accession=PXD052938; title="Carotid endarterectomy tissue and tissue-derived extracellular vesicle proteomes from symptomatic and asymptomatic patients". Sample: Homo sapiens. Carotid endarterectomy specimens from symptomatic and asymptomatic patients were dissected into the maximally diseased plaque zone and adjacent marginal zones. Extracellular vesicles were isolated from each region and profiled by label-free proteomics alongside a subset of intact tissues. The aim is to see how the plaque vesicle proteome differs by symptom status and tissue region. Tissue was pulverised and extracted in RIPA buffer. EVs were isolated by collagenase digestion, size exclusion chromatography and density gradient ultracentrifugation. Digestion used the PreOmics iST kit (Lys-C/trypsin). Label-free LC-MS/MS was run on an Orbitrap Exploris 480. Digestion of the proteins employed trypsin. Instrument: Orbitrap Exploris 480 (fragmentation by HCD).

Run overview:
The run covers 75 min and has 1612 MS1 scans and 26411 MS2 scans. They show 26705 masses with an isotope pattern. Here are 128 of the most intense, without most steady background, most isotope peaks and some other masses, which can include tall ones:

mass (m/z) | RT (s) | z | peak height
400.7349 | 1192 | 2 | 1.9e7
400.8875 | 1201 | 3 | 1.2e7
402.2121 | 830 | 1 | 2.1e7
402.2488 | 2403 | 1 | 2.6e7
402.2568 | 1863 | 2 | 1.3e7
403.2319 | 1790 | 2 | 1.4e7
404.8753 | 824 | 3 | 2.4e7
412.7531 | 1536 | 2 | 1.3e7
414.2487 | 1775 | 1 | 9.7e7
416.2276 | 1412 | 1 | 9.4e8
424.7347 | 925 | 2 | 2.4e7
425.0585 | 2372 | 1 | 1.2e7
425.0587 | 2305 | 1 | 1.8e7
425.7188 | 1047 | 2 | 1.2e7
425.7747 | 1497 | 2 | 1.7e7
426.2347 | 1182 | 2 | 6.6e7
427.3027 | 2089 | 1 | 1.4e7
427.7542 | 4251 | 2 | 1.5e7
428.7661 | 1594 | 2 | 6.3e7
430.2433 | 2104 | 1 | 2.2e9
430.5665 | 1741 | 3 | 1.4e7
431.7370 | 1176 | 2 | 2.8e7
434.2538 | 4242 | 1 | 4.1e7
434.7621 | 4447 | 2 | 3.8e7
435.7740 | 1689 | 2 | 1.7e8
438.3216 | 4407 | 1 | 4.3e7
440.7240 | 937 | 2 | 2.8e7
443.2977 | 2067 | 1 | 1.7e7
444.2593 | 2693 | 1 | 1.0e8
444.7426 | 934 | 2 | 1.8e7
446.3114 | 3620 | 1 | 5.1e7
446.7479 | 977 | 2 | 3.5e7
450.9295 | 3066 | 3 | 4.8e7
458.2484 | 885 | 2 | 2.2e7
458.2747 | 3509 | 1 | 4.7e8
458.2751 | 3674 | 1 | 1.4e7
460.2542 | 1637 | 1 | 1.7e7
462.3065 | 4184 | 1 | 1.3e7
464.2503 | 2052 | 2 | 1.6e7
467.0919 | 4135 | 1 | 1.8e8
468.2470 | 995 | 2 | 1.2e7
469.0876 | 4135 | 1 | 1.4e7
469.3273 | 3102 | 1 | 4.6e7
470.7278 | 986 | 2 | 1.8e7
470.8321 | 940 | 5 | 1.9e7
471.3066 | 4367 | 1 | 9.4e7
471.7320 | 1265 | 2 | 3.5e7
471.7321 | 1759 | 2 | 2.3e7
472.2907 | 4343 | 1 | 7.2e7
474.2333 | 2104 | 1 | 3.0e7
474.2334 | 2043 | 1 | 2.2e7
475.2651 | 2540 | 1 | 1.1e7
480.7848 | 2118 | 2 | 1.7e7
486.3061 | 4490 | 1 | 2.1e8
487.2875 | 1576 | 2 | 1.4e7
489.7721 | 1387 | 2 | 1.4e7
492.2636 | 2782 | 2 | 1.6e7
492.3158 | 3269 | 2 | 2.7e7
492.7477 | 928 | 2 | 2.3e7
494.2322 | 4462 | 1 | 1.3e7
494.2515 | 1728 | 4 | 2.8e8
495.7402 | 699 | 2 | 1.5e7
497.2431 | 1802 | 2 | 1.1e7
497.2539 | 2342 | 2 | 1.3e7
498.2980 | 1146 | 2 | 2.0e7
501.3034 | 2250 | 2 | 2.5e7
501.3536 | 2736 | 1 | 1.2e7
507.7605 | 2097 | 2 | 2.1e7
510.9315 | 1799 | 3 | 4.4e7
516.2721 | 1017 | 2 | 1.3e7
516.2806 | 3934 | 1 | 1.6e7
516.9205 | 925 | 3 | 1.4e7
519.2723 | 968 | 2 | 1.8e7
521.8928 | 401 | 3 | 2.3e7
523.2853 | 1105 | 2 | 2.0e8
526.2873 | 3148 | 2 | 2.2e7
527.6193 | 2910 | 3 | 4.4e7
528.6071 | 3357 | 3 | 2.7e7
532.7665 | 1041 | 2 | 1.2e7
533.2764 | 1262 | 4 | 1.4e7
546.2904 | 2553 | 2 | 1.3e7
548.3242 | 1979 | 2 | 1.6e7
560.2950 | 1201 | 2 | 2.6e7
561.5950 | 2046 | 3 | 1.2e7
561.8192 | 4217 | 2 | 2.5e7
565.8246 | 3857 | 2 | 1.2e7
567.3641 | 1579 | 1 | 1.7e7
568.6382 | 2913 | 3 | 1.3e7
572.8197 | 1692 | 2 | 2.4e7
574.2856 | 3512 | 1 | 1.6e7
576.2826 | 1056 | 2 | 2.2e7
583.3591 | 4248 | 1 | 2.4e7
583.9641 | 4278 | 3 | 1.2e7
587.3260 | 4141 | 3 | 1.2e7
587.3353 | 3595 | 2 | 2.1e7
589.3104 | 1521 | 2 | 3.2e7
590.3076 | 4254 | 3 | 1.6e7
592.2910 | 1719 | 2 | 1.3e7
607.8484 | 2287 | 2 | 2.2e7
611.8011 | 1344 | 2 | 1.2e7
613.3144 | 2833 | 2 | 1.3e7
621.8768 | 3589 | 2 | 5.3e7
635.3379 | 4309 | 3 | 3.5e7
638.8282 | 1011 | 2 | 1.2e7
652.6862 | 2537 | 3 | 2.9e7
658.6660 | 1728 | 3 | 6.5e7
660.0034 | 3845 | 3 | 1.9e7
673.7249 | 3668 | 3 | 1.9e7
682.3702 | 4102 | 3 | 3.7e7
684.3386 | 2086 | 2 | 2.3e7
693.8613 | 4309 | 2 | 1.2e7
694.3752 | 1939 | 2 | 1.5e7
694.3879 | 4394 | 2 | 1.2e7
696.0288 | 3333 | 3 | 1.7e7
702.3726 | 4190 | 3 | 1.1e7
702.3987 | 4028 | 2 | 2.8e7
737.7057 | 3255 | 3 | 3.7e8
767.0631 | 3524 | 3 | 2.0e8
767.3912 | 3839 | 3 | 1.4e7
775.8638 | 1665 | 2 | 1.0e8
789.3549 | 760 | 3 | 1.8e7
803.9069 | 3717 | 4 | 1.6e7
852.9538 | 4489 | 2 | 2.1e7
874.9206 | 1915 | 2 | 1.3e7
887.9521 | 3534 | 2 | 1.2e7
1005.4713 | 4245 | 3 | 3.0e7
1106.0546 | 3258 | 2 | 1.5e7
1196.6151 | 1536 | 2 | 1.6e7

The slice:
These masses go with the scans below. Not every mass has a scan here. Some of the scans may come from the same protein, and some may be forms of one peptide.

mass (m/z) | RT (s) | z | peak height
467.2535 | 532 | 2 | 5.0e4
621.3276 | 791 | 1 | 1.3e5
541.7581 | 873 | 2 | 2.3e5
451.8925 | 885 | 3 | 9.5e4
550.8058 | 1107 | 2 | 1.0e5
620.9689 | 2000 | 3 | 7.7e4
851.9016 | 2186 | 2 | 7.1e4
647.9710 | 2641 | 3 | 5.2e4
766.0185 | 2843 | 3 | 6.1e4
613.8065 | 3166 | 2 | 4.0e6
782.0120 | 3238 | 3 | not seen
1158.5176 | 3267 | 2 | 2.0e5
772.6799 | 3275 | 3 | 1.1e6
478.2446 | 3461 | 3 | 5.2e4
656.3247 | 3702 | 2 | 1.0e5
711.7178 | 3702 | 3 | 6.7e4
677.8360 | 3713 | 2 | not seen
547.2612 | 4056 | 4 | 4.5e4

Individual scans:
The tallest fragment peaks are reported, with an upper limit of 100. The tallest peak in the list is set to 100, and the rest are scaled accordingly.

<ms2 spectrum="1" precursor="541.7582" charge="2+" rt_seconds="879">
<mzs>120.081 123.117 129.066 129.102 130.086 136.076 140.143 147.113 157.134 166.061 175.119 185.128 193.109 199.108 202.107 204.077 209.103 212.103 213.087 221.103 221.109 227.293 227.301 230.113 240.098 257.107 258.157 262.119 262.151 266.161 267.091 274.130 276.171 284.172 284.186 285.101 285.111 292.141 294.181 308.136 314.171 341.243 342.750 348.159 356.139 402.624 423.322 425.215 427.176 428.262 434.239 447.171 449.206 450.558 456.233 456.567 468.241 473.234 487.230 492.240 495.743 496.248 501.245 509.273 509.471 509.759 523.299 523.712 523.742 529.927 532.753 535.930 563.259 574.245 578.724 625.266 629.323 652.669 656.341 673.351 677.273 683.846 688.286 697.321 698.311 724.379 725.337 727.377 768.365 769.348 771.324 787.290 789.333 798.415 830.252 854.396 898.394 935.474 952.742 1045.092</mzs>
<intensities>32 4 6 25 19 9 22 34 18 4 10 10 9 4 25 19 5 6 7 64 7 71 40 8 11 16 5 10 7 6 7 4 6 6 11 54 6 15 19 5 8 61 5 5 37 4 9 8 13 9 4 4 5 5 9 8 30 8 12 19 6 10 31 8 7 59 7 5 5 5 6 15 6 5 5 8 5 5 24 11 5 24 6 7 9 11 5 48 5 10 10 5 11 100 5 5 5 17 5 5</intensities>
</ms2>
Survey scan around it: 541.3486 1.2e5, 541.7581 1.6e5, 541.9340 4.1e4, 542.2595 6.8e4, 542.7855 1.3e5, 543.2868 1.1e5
Annotated peaks: y1 at 147.11 | y2 at 294.18 | y5 at 509.27 | y6 at 656.34 | y7 at 727.38 | y8 at 798.42 | y9 at 935.47 | y9++ at 468.24 | b2 at 285.10 | b3 at 356.14 | b4 at 427.18 | b5 at 574.25 | b7 at 688.29 | b8 at 789.33 | y1-H2O at 129.10 | y1-NH3 at 130.09 | y2-H2O at 276.17 | y4-H2O at 434.24 | y5-NH3 at 492.24 | b2-CH4SO at 221.10 | b2-H2O at 267.09 | b3-CH4SO at 292.14 | b8-CH4SO at 725.34 | b8-H2O at 771.32 | a2 at 257.11 | prec-CH4SO++ at 509.76 | prec-H2O++ at 532.75 | int(FGG) at 262.12 | immonium F at 120.08
What it could be:
#1 M[Oxidation]HAAFGGTFK (99%)
Protein: Phospholipid transfer protein (PLTP, P55058)

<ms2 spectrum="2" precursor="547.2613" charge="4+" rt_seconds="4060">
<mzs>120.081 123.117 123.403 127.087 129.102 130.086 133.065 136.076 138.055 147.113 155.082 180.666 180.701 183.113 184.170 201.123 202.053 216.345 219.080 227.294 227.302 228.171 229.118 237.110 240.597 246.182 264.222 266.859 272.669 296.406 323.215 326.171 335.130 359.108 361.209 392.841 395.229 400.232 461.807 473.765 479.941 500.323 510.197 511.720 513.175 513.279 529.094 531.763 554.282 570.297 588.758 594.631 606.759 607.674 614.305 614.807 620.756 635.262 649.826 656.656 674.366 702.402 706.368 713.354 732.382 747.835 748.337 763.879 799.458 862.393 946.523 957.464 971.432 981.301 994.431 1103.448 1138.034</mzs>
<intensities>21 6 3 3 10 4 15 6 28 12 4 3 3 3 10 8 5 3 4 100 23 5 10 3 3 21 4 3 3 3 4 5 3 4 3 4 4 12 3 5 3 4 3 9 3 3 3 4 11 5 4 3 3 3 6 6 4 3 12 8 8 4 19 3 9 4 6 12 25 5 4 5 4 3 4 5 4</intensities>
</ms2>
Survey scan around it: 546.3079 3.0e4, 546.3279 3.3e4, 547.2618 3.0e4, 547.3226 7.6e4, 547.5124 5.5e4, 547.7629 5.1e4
Annotated peaks: y1 at 147.11 | y2 at 246.18 | y3 at 361.21 | y6 at 702.40 | y7 at 799.46 | y7++ at 400.23 | y8 at 946.52 | y8++ at 473.77 | y15+++ at 594.63 | y17+++ at 656.66 | b2 at 219.08 | b10 at 1103.45 | b11++ at 620.76 | y1-H2O at 129.10 | y1-NH3 at 130.09 | y2-H2O at 228.17 | b2-CH4SO at 155.08 | int(PLD) at 326.17 | int(PLDLD) at 554.28 | immonium F at 120.08
What it could be:
#1 AM[Oxidation]ADADHFDIHFPLDLDVK (99%)
Protein: Phospholipid scramblase 4 (PLSCR4, Q9NRQ2)

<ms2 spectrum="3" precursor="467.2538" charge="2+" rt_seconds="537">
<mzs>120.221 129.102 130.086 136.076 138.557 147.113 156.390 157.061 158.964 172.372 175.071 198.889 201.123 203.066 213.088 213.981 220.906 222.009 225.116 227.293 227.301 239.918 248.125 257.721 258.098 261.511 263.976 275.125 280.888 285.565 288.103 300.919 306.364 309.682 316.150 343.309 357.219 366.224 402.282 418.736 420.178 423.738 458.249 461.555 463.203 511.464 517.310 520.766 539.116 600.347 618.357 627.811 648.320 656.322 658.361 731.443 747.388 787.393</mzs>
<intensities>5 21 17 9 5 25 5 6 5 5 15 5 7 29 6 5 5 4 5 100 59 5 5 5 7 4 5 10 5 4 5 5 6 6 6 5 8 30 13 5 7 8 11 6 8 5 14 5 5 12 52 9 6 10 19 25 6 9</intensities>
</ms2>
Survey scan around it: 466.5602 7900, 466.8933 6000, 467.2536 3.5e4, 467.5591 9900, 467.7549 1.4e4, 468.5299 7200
Annotated peaks: y1 at 147.11 | y3 at 402.28 | y4 at 517.31 | y5 at 618.36 | y5++ at 309.68 | y6 at 731.44 | y6++ at 366.22 | y7++ at 423.74 | b2 at 203.07 | b3 at 316.15 | b7 at 787.39 | y1-H2O at 129.10 | y1-NH3 at 130.09 | y5-H2O at 600.35 | y6-H2O++ at 357.22 | a2 at 175.07 | prec-H2O++ at 458.25
What it could be:
#1 SDLTDRVK (99%)
Protein: Aquaporin-1 (AQP1, P29972)

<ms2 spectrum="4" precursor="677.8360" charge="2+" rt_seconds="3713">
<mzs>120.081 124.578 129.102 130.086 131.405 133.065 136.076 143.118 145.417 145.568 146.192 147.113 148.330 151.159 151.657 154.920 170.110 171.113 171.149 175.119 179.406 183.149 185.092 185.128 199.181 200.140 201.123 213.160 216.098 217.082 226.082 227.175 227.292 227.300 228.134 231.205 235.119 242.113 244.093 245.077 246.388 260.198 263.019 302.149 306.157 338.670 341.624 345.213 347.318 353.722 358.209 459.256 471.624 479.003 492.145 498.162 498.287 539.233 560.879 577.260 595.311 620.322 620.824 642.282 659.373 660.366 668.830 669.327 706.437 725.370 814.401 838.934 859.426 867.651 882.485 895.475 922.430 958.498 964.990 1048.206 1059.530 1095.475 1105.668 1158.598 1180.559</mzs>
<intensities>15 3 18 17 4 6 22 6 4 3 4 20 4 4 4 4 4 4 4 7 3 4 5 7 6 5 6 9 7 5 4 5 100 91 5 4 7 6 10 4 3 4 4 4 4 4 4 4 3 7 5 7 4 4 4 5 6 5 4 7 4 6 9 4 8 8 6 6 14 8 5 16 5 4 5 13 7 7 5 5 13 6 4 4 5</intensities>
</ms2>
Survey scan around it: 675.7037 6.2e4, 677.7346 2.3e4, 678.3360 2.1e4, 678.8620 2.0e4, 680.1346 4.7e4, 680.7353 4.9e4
Annotated peaks: y1 at 147.11 | y2 at 260.20 | y6 at 882.49 | y7++ at 498.29 | y9++ at 620.32 | b2 at 245.08 | b8 at 1095.48 | y1-H2O at 129.10 | y1-NH3 at 130.09 | b8-H2O++ at 539.23 | a2 at 217.08 | prec-H2O++ at 668.83 | prec-NH3++ at 669.33 | immonium F at 120.08 | y9++ isotope at 620.82
What it could be:
#1 DEDLFREW[Trp->Kynurenin]LK (35%)
Protein: Barrier-to-autointegration factor (BANF1, O75531), if the peptide is right

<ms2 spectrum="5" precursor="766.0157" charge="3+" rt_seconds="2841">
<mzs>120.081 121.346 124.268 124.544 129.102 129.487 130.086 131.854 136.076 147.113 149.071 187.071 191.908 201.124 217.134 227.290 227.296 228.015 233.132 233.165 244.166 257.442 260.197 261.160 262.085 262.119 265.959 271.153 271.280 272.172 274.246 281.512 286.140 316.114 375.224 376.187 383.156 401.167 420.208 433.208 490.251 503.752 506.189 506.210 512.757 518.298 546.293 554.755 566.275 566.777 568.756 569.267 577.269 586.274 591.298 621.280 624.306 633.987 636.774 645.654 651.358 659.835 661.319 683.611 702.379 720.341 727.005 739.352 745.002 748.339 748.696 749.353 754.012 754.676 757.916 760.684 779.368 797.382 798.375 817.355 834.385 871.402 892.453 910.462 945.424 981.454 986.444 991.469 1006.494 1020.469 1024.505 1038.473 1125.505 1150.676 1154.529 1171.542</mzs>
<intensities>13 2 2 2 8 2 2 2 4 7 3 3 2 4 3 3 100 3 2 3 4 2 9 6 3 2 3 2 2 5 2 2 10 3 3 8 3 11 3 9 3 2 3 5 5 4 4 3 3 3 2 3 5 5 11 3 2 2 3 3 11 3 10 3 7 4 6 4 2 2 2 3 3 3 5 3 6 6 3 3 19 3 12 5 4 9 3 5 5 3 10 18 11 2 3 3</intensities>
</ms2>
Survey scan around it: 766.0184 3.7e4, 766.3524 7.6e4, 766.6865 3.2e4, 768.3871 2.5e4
Annotated peaks: y1 at 147.11 | y2 at 260.20 | y3 at 375.22 | y4 at 490.25 | y5 at 591.30 | y6 at 720.34 | y7 at 834.39 | y8 at 981.45 | y9 at 1038.47 | y10 at 1125.51 | y11++ at 636.77 | b2 at 187.07 | b3 at 316.11 | b5 at 569.27 | b7 at 797.38 | b8 at 910.46 | b9 at 1024.51 | b9++ at 512.76 | b10 at 1171.54 | b10++ at 586.27 | y1-H2O at 129.10 | y1-NH3 at 130.09 | y7-NH3 at 817.36 | y9-H2O at 1020.47 | b7-H2O at 779.37 | b8-H2O at 892.45 | b9-H2O at 1006.49 | b9-H2O++ at 503.75 | b10-H2O++ at 577.27 | b11-NH3++ at 621.28 | immonium F at 120.08
What it could be:
#1 EGEPRIDINM[Oxidation]SGFNETDDLK (99%)
Protein: Plastin-3 (PLS3, P13797)

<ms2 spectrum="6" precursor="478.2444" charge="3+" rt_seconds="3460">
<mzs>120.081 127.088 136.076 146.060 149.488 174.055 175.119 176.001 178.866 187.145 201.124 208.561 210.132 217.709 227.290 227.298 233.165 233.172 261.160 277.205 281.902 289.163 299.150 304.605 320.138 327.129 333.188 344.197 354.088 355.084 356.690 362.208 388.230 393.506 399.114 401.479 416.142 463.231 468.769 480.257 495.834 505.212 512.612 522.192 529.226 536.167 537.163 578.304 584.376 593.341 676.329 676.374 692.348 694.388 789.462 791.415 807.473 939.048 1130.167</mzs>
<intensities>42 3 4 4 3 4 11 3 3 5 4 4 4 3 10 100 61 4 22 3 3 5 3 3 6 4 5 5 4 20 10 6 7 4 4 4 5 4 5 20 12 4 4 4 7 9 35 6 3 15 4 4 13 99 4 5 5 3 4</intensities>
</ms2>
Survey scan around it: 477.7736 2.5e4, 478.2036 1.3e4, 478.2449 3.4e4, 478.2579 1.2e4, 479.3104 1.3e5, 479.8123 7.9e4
Annotated peaks: y1 at 175.12 | y2 at 289.16 | y3 at 388.23 | y4 at 578.30 | y5 at 692.35 | y6 at 791.42 | b4 at 416.14 | b5 at 529.23 | b4-NH3 at 399.11
What it could be:
#1 ANDDIIVNW[Trp->Kynurenin]VNR (40%)
Protein: Plastin-3 (PLS3, P13797), if the peptide is right

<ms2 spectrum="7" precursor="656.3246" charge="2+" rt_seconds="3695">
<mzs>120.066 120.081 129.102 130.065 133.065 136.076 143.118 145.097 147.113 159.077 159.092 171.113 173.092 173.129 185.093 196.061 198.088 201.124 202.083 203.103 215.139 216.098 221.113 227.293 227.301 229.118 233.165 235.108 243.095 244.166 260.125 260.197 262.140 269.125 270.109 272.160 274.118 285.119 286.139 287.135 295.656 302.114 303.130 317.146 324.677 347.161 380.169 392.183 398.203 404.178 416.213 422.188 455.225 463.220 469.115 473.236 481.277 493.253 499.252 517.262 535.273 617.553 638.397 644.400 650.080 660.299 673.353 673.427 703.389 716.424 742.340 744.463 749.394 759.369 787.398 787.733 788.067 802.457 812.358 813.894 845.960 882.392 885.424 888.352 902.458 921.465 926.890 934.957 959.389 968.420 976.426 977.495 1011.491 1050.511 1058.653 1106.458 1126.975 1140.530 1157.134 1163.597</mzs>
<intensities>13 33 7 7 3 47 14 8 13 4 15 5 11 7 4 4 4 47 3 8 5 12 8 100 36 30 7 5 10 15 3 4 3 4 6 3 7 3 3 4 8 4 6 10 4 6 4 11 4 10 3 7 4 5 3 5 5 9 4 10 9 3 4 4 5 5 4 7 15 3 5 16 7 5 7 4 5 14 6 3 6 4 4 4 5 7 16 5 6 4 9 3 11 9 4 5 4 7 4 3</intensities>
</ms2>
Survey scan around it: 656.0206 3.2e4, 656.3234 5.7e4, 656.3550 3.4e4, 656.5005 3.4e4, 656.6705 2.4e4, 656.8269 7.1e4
Annotated peaks: y1 at 120.07 | y2 at 221.11 | y5 at 422.19 | y6 at 535.27 | b2 at 229.12 | b3 at 392.18 | b4 at 463.22 | b9 at 977.50 | y2-H2O at 203.10 | y3-H2O at 260.13 | y4-H2O at 317.15 | y5-H2O at 404.18 | y6-H2O at 517.26 | y10-H2O at 902.46 | b6-H2O at 660.30 | b7-H2O at 759.37 | a2 at 201.12 | int(GGT-H2O) at 198.09 | int(SGG) at 202.08 | int(GGT) at 216.10 | int(ANT-H2O) at 269.13 | int(ANT) at 287.14 | int(SGGT) at 303.13 | immonium Y at 136.08
What it could be:
#1 DLYANTVLSGGTT (99%)
Protein: Actin, cytoplasmic 2 (ACTG1, P63261) (or a close relative)

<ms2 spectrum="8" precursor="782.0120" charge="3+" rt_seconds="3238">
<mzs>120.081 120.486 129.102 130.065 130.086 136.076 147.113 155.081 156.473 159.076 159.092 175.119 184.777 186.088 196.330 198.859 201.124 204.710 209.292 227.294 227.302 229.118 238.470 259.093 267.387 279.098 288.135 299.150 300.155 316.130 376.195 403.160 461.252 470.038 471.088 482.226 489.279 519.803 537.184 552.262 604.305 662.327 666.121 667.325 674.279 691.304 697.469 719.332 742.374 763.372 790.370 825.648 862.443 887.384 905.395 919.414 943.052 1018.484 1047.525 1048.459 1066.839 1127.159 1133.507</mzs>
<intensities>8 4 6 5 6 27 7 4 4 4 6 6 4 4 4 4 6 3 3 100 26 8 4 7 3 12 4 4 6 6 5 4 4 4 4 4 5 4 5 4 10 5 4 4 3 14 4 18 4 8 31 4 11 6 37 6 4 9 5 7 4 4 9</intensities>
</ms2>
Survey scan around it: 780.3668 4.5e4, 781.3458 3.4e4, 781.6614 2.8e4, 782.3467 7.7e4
Annotated peaks: y1 at 175.12 | y3 at 376.20 | y4 at 489.28 | y5 at 604.31 | y6 at 719.33 | y8 at 905.40 | y9 at 1018.48 | y10 at 1133.51 | b6 at 691.30 | b7 at 790.37 | b8 at 919.41 | b9 at 1048.46 | y8-H2O at 887.38 | b6-NH3 at 674.28 | int(LDA) at 300.16 | int(EEYD) at 537.18 | immonium Y at 136.08 | immonium W at 159.09
What it could be:
#1 VW[Dioxidation]TSGQVEEYDLDADDINSR (80%)
Protein: Aquaporin-1 (AQP1, P29972), if the peptide is right

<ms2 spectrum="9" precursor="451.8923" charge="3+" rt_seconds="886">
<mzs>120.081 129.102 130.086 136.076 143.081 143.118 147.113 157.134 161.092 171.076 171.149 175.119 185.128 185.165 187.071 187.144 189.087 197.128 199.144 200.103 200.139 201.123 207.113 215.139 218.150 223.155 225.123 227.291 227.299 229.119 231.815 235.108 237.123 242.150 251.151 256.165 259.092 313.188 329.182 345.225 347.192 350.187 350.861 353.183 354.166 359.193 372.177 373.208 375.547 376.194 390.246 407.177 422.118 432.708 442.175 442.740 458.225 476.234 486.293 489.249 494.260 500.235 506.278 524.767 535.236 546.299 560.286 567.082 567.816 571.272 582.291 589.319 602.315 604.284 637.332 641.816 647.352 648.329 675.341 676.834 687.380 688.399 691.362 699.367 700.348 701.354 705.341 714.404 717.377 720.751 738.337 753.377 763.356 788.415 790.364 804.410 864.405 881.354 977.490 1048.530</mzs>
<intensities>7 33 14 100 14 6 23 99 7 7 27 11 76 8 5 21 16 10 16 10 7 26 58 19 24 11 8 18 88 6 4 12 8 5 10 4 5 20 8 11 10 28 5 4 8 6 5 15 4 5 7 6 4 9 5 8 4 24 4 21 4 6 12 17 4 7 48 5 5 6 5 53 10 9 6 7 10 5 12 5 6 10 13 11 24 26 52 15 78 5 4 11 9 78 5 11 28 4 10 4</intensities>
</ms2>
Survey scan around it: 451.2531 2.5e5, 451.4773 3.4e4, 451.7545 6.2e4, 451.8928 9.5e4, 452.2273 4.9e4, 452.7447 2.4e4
Annotated peaks: y1 at 147.11 | y3 at 390.25 | y5 at 648.33 | y6 at 763.36 | y7 at 864.41 | y7++ at 432.71 | y8 at 977.49 | y8++ at 489.25 | y9 at 1048.53 | y9++ at 524.77 | y10++ at 560.29 | y11++ at 641.82 | b2 at 235.11 | b11++ at 604.28 | y1-H2O at 129.10 | y1-NH3 at 130.09 | a2 at 207.11 | int(AAL) at 256.17 | immonium Y at 136.08
What it could be:
#1 AYAALTDEESRK (99%)
Protein: Translocation protein SEC63 homolog (SEC63, Q9UGP8)
Likely interfering peptide: LAQLEEAK [z=2] - b2 at 185.13 | y2 at 218.15 | b3 at 313.19 | y3 at 347.19 | y4 at 476.23 | y5 at 589.32 | y6 at 717.38 | y7 at 788.42

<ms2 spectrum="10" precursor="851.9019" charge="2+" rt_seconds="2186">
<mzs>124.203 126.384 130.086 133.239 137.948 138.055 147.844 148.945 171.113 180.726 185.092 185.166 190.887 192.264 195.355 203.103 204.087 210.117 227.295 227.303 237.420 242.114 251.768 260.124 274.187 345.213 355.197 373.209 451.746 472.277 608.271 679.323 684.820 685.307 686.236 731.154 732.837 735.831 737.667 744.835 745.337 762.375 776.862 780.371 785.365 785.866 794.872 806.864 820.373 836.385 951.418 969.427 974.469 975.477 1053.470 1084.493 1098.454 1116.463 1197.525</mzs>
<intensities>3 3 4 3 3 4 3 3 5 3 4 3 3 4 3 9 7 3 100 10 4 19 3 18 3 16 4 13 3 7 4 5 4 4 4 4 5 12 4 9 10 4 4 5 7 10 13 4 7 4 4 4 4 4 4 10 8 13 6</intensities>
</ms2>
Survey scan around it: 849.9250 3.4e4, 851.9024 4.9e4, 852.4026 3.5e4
Annotated peaks: y11 at 1084.49 | b2 at 203.10 | b3 at 260.12 | b4 at 373.21 | b5 at 472.28 | b15++ at 744.84 | b2-H2O at 185.09 | b3-H2O at 242.11 | b4-H2O at 355.20 | b14-H2O++ at 685.31 | b15-H2O++ at 735.83 | b16-H2O++ at 785.37 | a4 at 345.21 | b15++ isotope at 745.34 | b16-H2O++ isotope at 785.87
What it could be:
#1 TTGIVM[Oxidation]DSGDGVTHTVP (90%)
Protein: Actin, cytoplasmic 2 (ACTG1, P63261) (or a close relative)

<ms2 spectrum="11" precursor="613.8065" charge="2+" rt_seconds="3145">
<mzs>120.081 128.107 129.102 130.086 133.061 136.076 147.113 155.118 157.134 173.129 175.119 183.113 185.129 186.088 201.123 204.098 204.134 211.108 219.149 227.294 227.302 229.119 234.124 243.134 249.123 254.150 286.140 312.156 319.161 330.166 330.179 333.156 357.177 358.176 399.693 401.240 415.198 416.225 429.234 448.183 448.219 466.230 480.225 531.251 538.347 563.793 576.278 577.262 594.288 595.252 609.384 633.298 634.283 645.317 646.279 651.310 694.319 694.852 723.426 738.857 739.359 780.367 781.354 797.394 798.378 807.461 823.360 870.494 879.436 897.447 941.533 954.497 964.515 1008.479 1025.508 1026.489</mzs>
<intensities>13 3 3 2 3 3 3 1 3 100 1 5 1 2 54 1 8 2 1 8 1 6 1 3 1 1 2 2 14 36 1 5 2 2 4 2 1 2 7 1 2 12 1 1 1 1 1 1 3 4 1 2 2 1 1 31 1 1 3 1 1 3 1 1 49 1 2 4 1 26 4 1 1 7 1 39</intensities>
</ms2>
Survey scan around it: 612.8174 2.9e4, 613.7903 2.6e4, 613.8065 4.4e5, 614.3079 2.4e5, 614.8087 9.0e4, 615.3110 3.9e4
Annotated peaks: y1 at 147.11 | y2 at 204.13 | y3 at 319.16 | y4 at 466.23 | y5 at 594.29 | y6 at 651.31 | y7 at 798.38 | y7++ at 399.69 | y8 at 897.45 | y9 at 1026.49 | b2 at 201.12 | b3 at 330.17 | b4 at 429.23 | y1-H2O at 129.10 | y1-NH3 at 130.09 | y4-H2O at 448.22 | y5-NH3 at 577.26 | y6-NH3 at 634.28 | y7-NH3 at 781.35 | y9-H2O at 1008.48 | b2-H2O at 183.11 | b3-H2O at 312.16 | a2 at 173.13 | a4 at 401.24 | int(GQ) at 186.09 | int(EV-H2O) at 211.11 | int(EV) at 229.12 | int(IE) at 243.13 | int(FGQ) at 333.16 | int(GQFN[Deamidated]) at 448.18 | int(FGQF) at 480.23 | immonium F at 120.08
What it could be:
#1 SIEVFGQFN[Deamidated]GK (99%)
Protein: Complement component C9 (C9, P02748)

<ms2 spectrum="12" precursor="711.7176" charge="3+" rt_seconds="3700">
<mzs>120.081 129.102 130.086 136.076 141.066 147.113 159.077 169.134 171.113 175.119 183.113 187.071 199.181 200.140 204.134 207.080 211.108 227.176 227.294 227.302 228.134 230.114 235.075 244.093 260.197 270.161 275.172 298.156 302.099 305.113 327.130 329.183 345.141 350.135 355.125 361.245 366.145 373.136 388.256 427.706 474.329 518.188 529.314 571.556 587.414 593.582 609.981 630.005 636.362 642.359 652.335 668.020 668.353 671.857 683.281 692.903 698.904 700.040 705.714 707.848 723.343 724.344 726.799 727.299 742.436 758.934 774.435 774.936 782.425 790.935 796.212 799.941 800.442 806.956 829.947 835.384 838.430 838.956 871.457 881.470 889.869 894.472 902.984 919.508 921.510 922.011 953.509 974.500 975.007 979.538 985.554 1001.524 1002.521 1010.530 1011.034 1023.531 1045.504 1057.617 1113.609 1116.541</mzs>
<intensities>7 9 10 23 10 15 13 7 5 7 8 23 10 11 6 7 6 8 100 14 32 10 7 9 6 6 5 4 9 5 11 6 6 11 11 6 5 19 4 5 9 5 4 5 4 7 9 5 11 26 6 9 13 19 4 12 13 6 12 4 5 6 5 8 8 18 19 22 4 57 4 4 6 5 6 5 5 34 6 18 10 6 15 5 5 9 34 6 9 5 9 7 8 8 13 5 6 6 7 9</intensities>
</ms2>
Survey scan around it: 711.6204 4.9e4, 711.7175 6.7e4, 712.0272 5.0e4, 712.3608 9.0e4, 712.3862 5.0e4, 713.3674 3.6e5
Annotated peaks: y1 at 147.11 | y2 at 204.13 | y3 at 275.17 | y4 at 388.26 | y10 at 1057.62 | y10++ at 529.31 | y12++ at 636.36 | y13++ at 692.90 | y14++ at 774.44 | y15++ at 838.96 | y16++ at 902.98 | y17++ at 953.51 | y18++ at 1010.53 | b2 at 228.13 | b3 at 329.18 | y1-H2O at 129.10 | y1-NH3 at 130.09 | y14-CH4SO++ at 742.44 | y15-CH4SO++ at 806.96 | y15-H2O++ at 829.95 | y16-NH3++ at 894.47 | y17-CH4SO++ at 921.51 | y18-H2O++ at 1001.52 | b2-NH3 at 211.11 | a2 at 200.14 | prec-H2O+++ at 705.71 | immonium Y at 136.08 | y14++ isotope at 774.94 | y17-CH4SO++ isotope at 922.01 | y18++ isotope at 1011.03
What it could be:
#1 INTQEYLDVLGRPM[Oxidation]VLAGK (99%)
Protein: Voltage-dependent calcium channel subunit alpha-2/delta-2 (CACNA2D2, Q9NY47)

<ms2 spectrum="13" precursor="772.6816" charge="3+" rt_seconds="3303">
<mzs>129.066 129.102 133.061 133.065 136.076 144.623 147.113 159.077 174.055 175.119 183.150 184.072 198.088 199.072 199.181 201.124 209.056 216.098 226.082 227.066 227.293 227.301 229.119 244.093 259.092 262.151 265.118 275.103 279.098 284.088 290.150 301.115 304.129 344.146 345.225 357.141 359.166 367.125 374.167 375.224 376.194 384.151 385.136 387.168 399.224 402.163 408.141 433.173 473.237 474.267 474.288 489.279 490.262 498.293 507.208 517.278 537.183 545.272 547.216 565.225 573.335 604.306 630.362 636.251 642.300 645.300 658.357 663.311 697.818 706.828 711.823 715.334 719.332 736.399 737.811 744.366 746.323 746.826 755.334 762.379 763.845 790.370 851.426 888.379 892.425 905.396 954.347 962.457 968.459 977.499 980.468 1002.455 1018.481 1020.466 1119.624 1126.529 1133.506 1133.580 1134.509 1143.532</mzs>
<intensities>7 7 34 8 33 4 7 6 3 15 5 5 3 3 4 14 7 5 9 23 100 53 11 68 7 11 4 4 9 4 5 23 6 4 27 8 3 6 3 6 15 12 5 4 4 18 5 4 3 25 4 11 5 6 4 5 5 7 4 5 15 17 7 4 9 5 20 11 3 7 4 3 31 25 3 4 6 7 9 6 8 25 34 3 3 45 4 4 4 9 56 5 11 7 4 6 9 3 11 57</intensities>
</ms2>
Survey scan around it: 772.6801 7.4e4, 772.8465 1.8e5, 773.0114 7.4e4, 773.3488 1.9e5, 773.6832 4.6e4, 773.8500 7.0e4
Annotated peaks: y1 at 175.12 | y2 at 262.15 | y3 at 376.19 | y4 at 489.28 | y5 at 604.31 | y6 at 719.33 | y7 at 790.37 | y8 at 905.40 | y9 at 1018.48 | y10 at 1133.51 | b2 at 290.15 | b6 at 663.31 | b7 at 762.38 | b9 at 1020.47 | y3-NH3 at 359.17 | b6-H2O at 645.30 | b7-H2O at 744.37 | b9-H2O at 1002.46 | int(DLD) at 344.15 | int(TSGQ) at 374.17 | int(EYD) at 408.14 | int(YDLD) at 507.21 | int(EEYD) at 537.18 | immonium Y at 136.08 | y10 isotope at 1134.51
What it could be:
#1 VW[Trp->Kynurenin]TSGQVEEYDLDADDINSR (85%)
Protein: Aquaporin-1 (AQP1, P29972)

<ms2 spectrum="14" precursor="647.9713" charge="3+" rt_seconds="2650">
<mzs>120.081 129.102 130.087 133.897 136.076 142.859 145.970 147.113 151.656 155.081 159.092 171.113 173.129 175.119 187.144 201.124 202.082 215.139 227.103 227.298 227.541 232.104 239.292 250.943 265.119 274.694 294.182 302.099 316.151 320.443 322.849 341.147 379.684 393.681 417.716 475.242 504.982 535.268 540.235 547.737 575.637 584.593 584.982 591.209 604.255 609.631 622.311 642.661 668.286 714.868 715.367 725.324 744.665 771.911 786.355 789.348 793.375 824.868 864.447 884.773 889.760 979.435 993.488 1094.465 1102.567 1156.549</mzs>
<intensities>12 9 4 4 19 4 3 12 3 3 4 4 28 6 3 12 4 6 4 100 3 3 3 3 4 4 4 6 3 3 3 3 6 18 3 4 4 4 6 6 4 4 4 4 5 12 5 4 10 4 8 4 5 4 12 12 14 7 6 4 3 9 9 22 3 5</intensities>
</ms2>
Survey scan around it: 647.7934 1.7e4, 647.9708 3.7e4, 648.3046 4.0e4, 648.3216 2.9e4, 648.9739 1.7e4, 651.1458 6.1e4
Annotated peaks: y1 at 147.11 | y2 at 294.18 | y7 at 864.45 | y8 at 993.49 | y9 at 1156.55 | y14+++ at 609.63 | b6 at 786.36 | b6++ at 393.68 | b9++ at 604.26 | b10++ at 668.29 | b12++ at 789.35 | b13++ at 824.87 | y1-H2O at 129.10 | y1-NH3 at 130.09 | immonium F at 120.08 | immonium Y at 136.08
What it could be:
#1 N[Deamidated]FRTEHYEEQIEAFK (90%)
Protein: Complement component C9 (C9, P02748)

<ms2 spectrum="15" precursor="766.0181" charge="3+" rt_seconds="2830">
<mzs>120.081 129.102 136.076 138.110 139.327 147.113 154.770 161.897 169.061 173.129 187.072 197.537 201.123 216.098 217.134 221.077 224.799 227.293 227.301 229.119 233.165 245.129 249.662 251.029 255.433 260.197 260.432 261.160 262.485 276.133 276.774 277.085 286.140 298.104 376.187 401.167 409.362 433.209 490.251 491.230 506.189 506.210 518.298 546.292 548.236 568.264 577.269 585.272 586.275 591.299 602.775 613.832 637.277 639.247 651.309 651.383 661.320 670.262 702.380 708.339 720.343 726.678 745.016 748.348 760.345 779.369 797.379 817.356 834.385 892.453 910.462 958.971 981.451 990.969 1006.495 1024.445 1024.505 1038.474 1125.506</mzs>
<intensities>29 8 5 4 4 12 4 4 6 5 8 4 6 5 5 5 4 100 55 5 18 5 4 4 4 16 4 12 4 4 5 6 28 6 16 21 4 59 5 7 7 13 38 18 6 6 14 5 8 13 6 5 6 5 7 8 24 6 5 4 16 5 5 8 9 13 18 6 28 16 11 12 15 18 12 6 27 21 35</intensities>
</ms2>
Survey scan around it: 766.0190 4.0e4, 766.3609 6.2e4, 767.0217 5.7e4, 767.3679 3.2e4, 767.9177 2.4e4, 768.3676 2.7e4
Same precursor as scan 5 and at about the same time. Recurring here: scan 5's y2, y4, y5, y6, y7, y8, y9 and y10.
Annotated peaks: y1 at 147.11 | y2 at 260.20 | y4 at 490.25 | y5 at 591.30 | y6 at 720.34 | y7 at 834.39 | y8 at 981.45 | y8++ at 491.23 | y9 at 1038.47 | y10 at 1125.51 | y17++ at 990.97 | b2 at 187.07 | b7 at 797.38 | b8 at 910.46 | b9 at 1024.51 | b10++ at 586.28 | y1-H2O at 129.10 | y7-NH3 at 817.36 | y17-CH4SO++ at 958.97 | b2-H2O at 169.06 | b3-H2O at 298.10 | b5-H2O++ at 276.13 | b7-H2O at 779.37 | b8-H2O at 892.45 | b9-H2O at 1006.50 | b10-H2O++ at 577.27 | prec-NH3+++ at 760.35 | immonium F at 120.08
What it could be:
#1 EGEPRIDINM[Oxidation]SGFNETDDLK (99%)
Protein: Plastin-3 (PLS3, P13797)

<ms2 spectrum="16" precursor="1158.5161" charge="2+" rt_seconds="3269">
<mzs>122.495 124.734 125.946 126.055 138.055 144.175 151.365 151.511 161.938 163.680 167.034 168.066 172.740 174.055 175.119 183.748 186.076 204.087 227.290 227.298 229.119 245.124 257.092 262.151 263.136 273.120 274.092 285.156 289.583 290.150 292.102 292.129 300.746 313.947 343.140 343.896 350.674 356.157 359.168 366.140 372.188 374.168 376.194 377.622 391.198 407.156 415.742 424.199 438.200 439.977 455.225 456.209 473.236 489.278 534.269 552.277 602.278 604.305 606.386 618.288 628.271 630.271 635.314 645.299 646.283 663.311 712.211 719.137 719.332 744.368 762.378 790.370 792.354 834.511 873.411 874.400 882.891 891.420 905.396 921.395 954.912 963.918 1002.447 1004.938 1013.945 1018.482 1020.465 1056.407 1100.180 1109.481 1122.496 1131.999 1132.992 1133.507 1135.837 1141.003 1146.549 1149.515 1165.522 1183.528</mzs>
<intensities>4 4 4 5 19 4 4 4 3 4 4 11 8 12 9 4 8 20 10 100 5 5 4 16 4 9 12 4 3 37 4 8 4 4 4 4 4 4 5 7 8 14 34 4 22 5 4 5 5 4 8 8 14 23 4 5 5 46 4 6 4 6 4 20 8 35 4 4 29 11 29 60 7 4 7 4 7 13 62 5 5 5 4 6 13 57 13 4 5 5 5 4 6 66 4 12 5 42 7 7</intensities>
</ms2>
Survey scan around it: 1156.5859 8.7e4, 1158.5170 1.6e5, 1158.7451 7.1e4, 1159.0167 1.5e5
Same neutral mass as scan 13, in a different charge state. The peaks in common include that scan's y3, y4, y5, y6, y7, y8, y9 and y10.
Annotated peaks: y1 at 175.12 | y2 at 262.15 | y3 at 376.19 | y4 at 489.28 | y5 at 604.31 | y6 at 719.33 | y7 at 790.37 | y8 at 905.40 | y9 at 1018.48 | y10 at 1133.51 | y18++ at 1013.95 | b2 at 290.15 | b3 at 391.20 | b6 at 663.31 | b7 at 762.38 | b8 at 891.42 | b9 at 1020.47 | b10 at 1183.53 | y2-NH3 at 245.12 | y3-NH3 at 359.17 | y17-NH3++ at 954.91 | y18-H2O++ at 1004.94 | b6-H2O at 645.30 | b6-NH3 at 646.28 | b7-H2O at 744.37 | b8-H2O at 873.41 | b8-NH3 at 874.40 | b9-H2O at 1002.45 | b10-H2O at 1165.52 | a6 at 635.31 | prec-H2O++ at 1149.52 | int(VE) at 229.12 | int(SGQ) at 273.12 | int(GQV) at 285.16 | int(W[Trp->Kynurenin]T) at 292.13 | int(SGQV) at 372.19 | int(TSGQ) at 374.17
What it could be:
#1 VW[Trp->Kynurenin]TSGQVEEYDLDADDINSR (90%)
Protein: Aquaporin-1 (AQP1, P29972)

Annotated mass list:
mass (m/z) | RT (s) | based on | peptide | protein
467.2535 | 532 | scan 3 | SDLTDRVK | AQP1
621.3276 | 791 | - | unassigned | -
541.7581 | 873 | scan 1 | M[Oxidation]HAAFGGTFK | PLTP
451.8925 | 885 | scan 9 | AYAALTDEESRK | SEC63
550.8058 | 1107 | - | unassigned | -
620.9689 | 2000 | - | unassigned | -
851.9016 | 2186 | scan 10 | TTGIVM[Oxidation]DSGDGVTHTVP | ACTG1 (or a close relative)
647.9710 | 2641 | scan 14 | N[Deamidated]FRTEHYEEQIEAFK | C9
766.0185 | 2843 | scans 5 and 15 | EGEPRIDINM[Oxidation]SGFNETDDLK | PLS3
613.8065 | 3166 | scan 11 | SIEVFGQFN[Deamidated]GK | C9
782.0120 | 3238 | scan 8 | VW[Dioxidation]TSGQVEEYDLDADDINSR (uncertain) | AQP1, if the peptide is right
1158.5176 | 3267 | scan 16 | VW[Trp->Kynurenin]TSGQVEEYDLDADDINSR | AQP1
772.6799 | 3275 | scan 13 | VW[Trp->Kynurenin]TSGQVEEYDLDADDINSR | AQP1
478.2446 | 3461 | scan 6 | ANDDIIVNW[Trp->Kynurenin]VNR (only a guess) | PLS3, if the peptide is right
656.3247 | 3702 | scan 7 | DLYANTVLSGGTT | ACTG1 (or a close relative)
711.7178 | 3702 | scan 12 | INTQEYLDVLGRPM[Oxidation]VLAGK | CACNA2D2
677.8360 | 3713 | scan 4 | DEDLFREW[Trp->Kynurenin]LK (only a guess) | BANF1, if the peptide is right
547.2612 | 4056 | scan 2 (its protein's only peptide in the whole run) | AM[Oxidation]ADADHFDIHFPLDLDVK | PLSCR4 (rests on one peptide)

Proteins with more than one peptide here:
- Scans 3, 13 and 16: 2 peptides of Aquaporin-1 (AQP1, P29972). These scans cover residues 236-263 of its 269 residues. Scan 8 may belong here too.
- Scans 7 and 10: 2 peptides of Actin, cytoplasmic 2 (ACTG1, P63261). These scans cover residues 148-164 and 292-304 of its 375 residues. Each could also come from a close relative.
- Scans 11 and 14: 2 peptides of Complement component C9 (C9, P02748). These scans cover residues 66-76 and 211-225 of its 559 residues.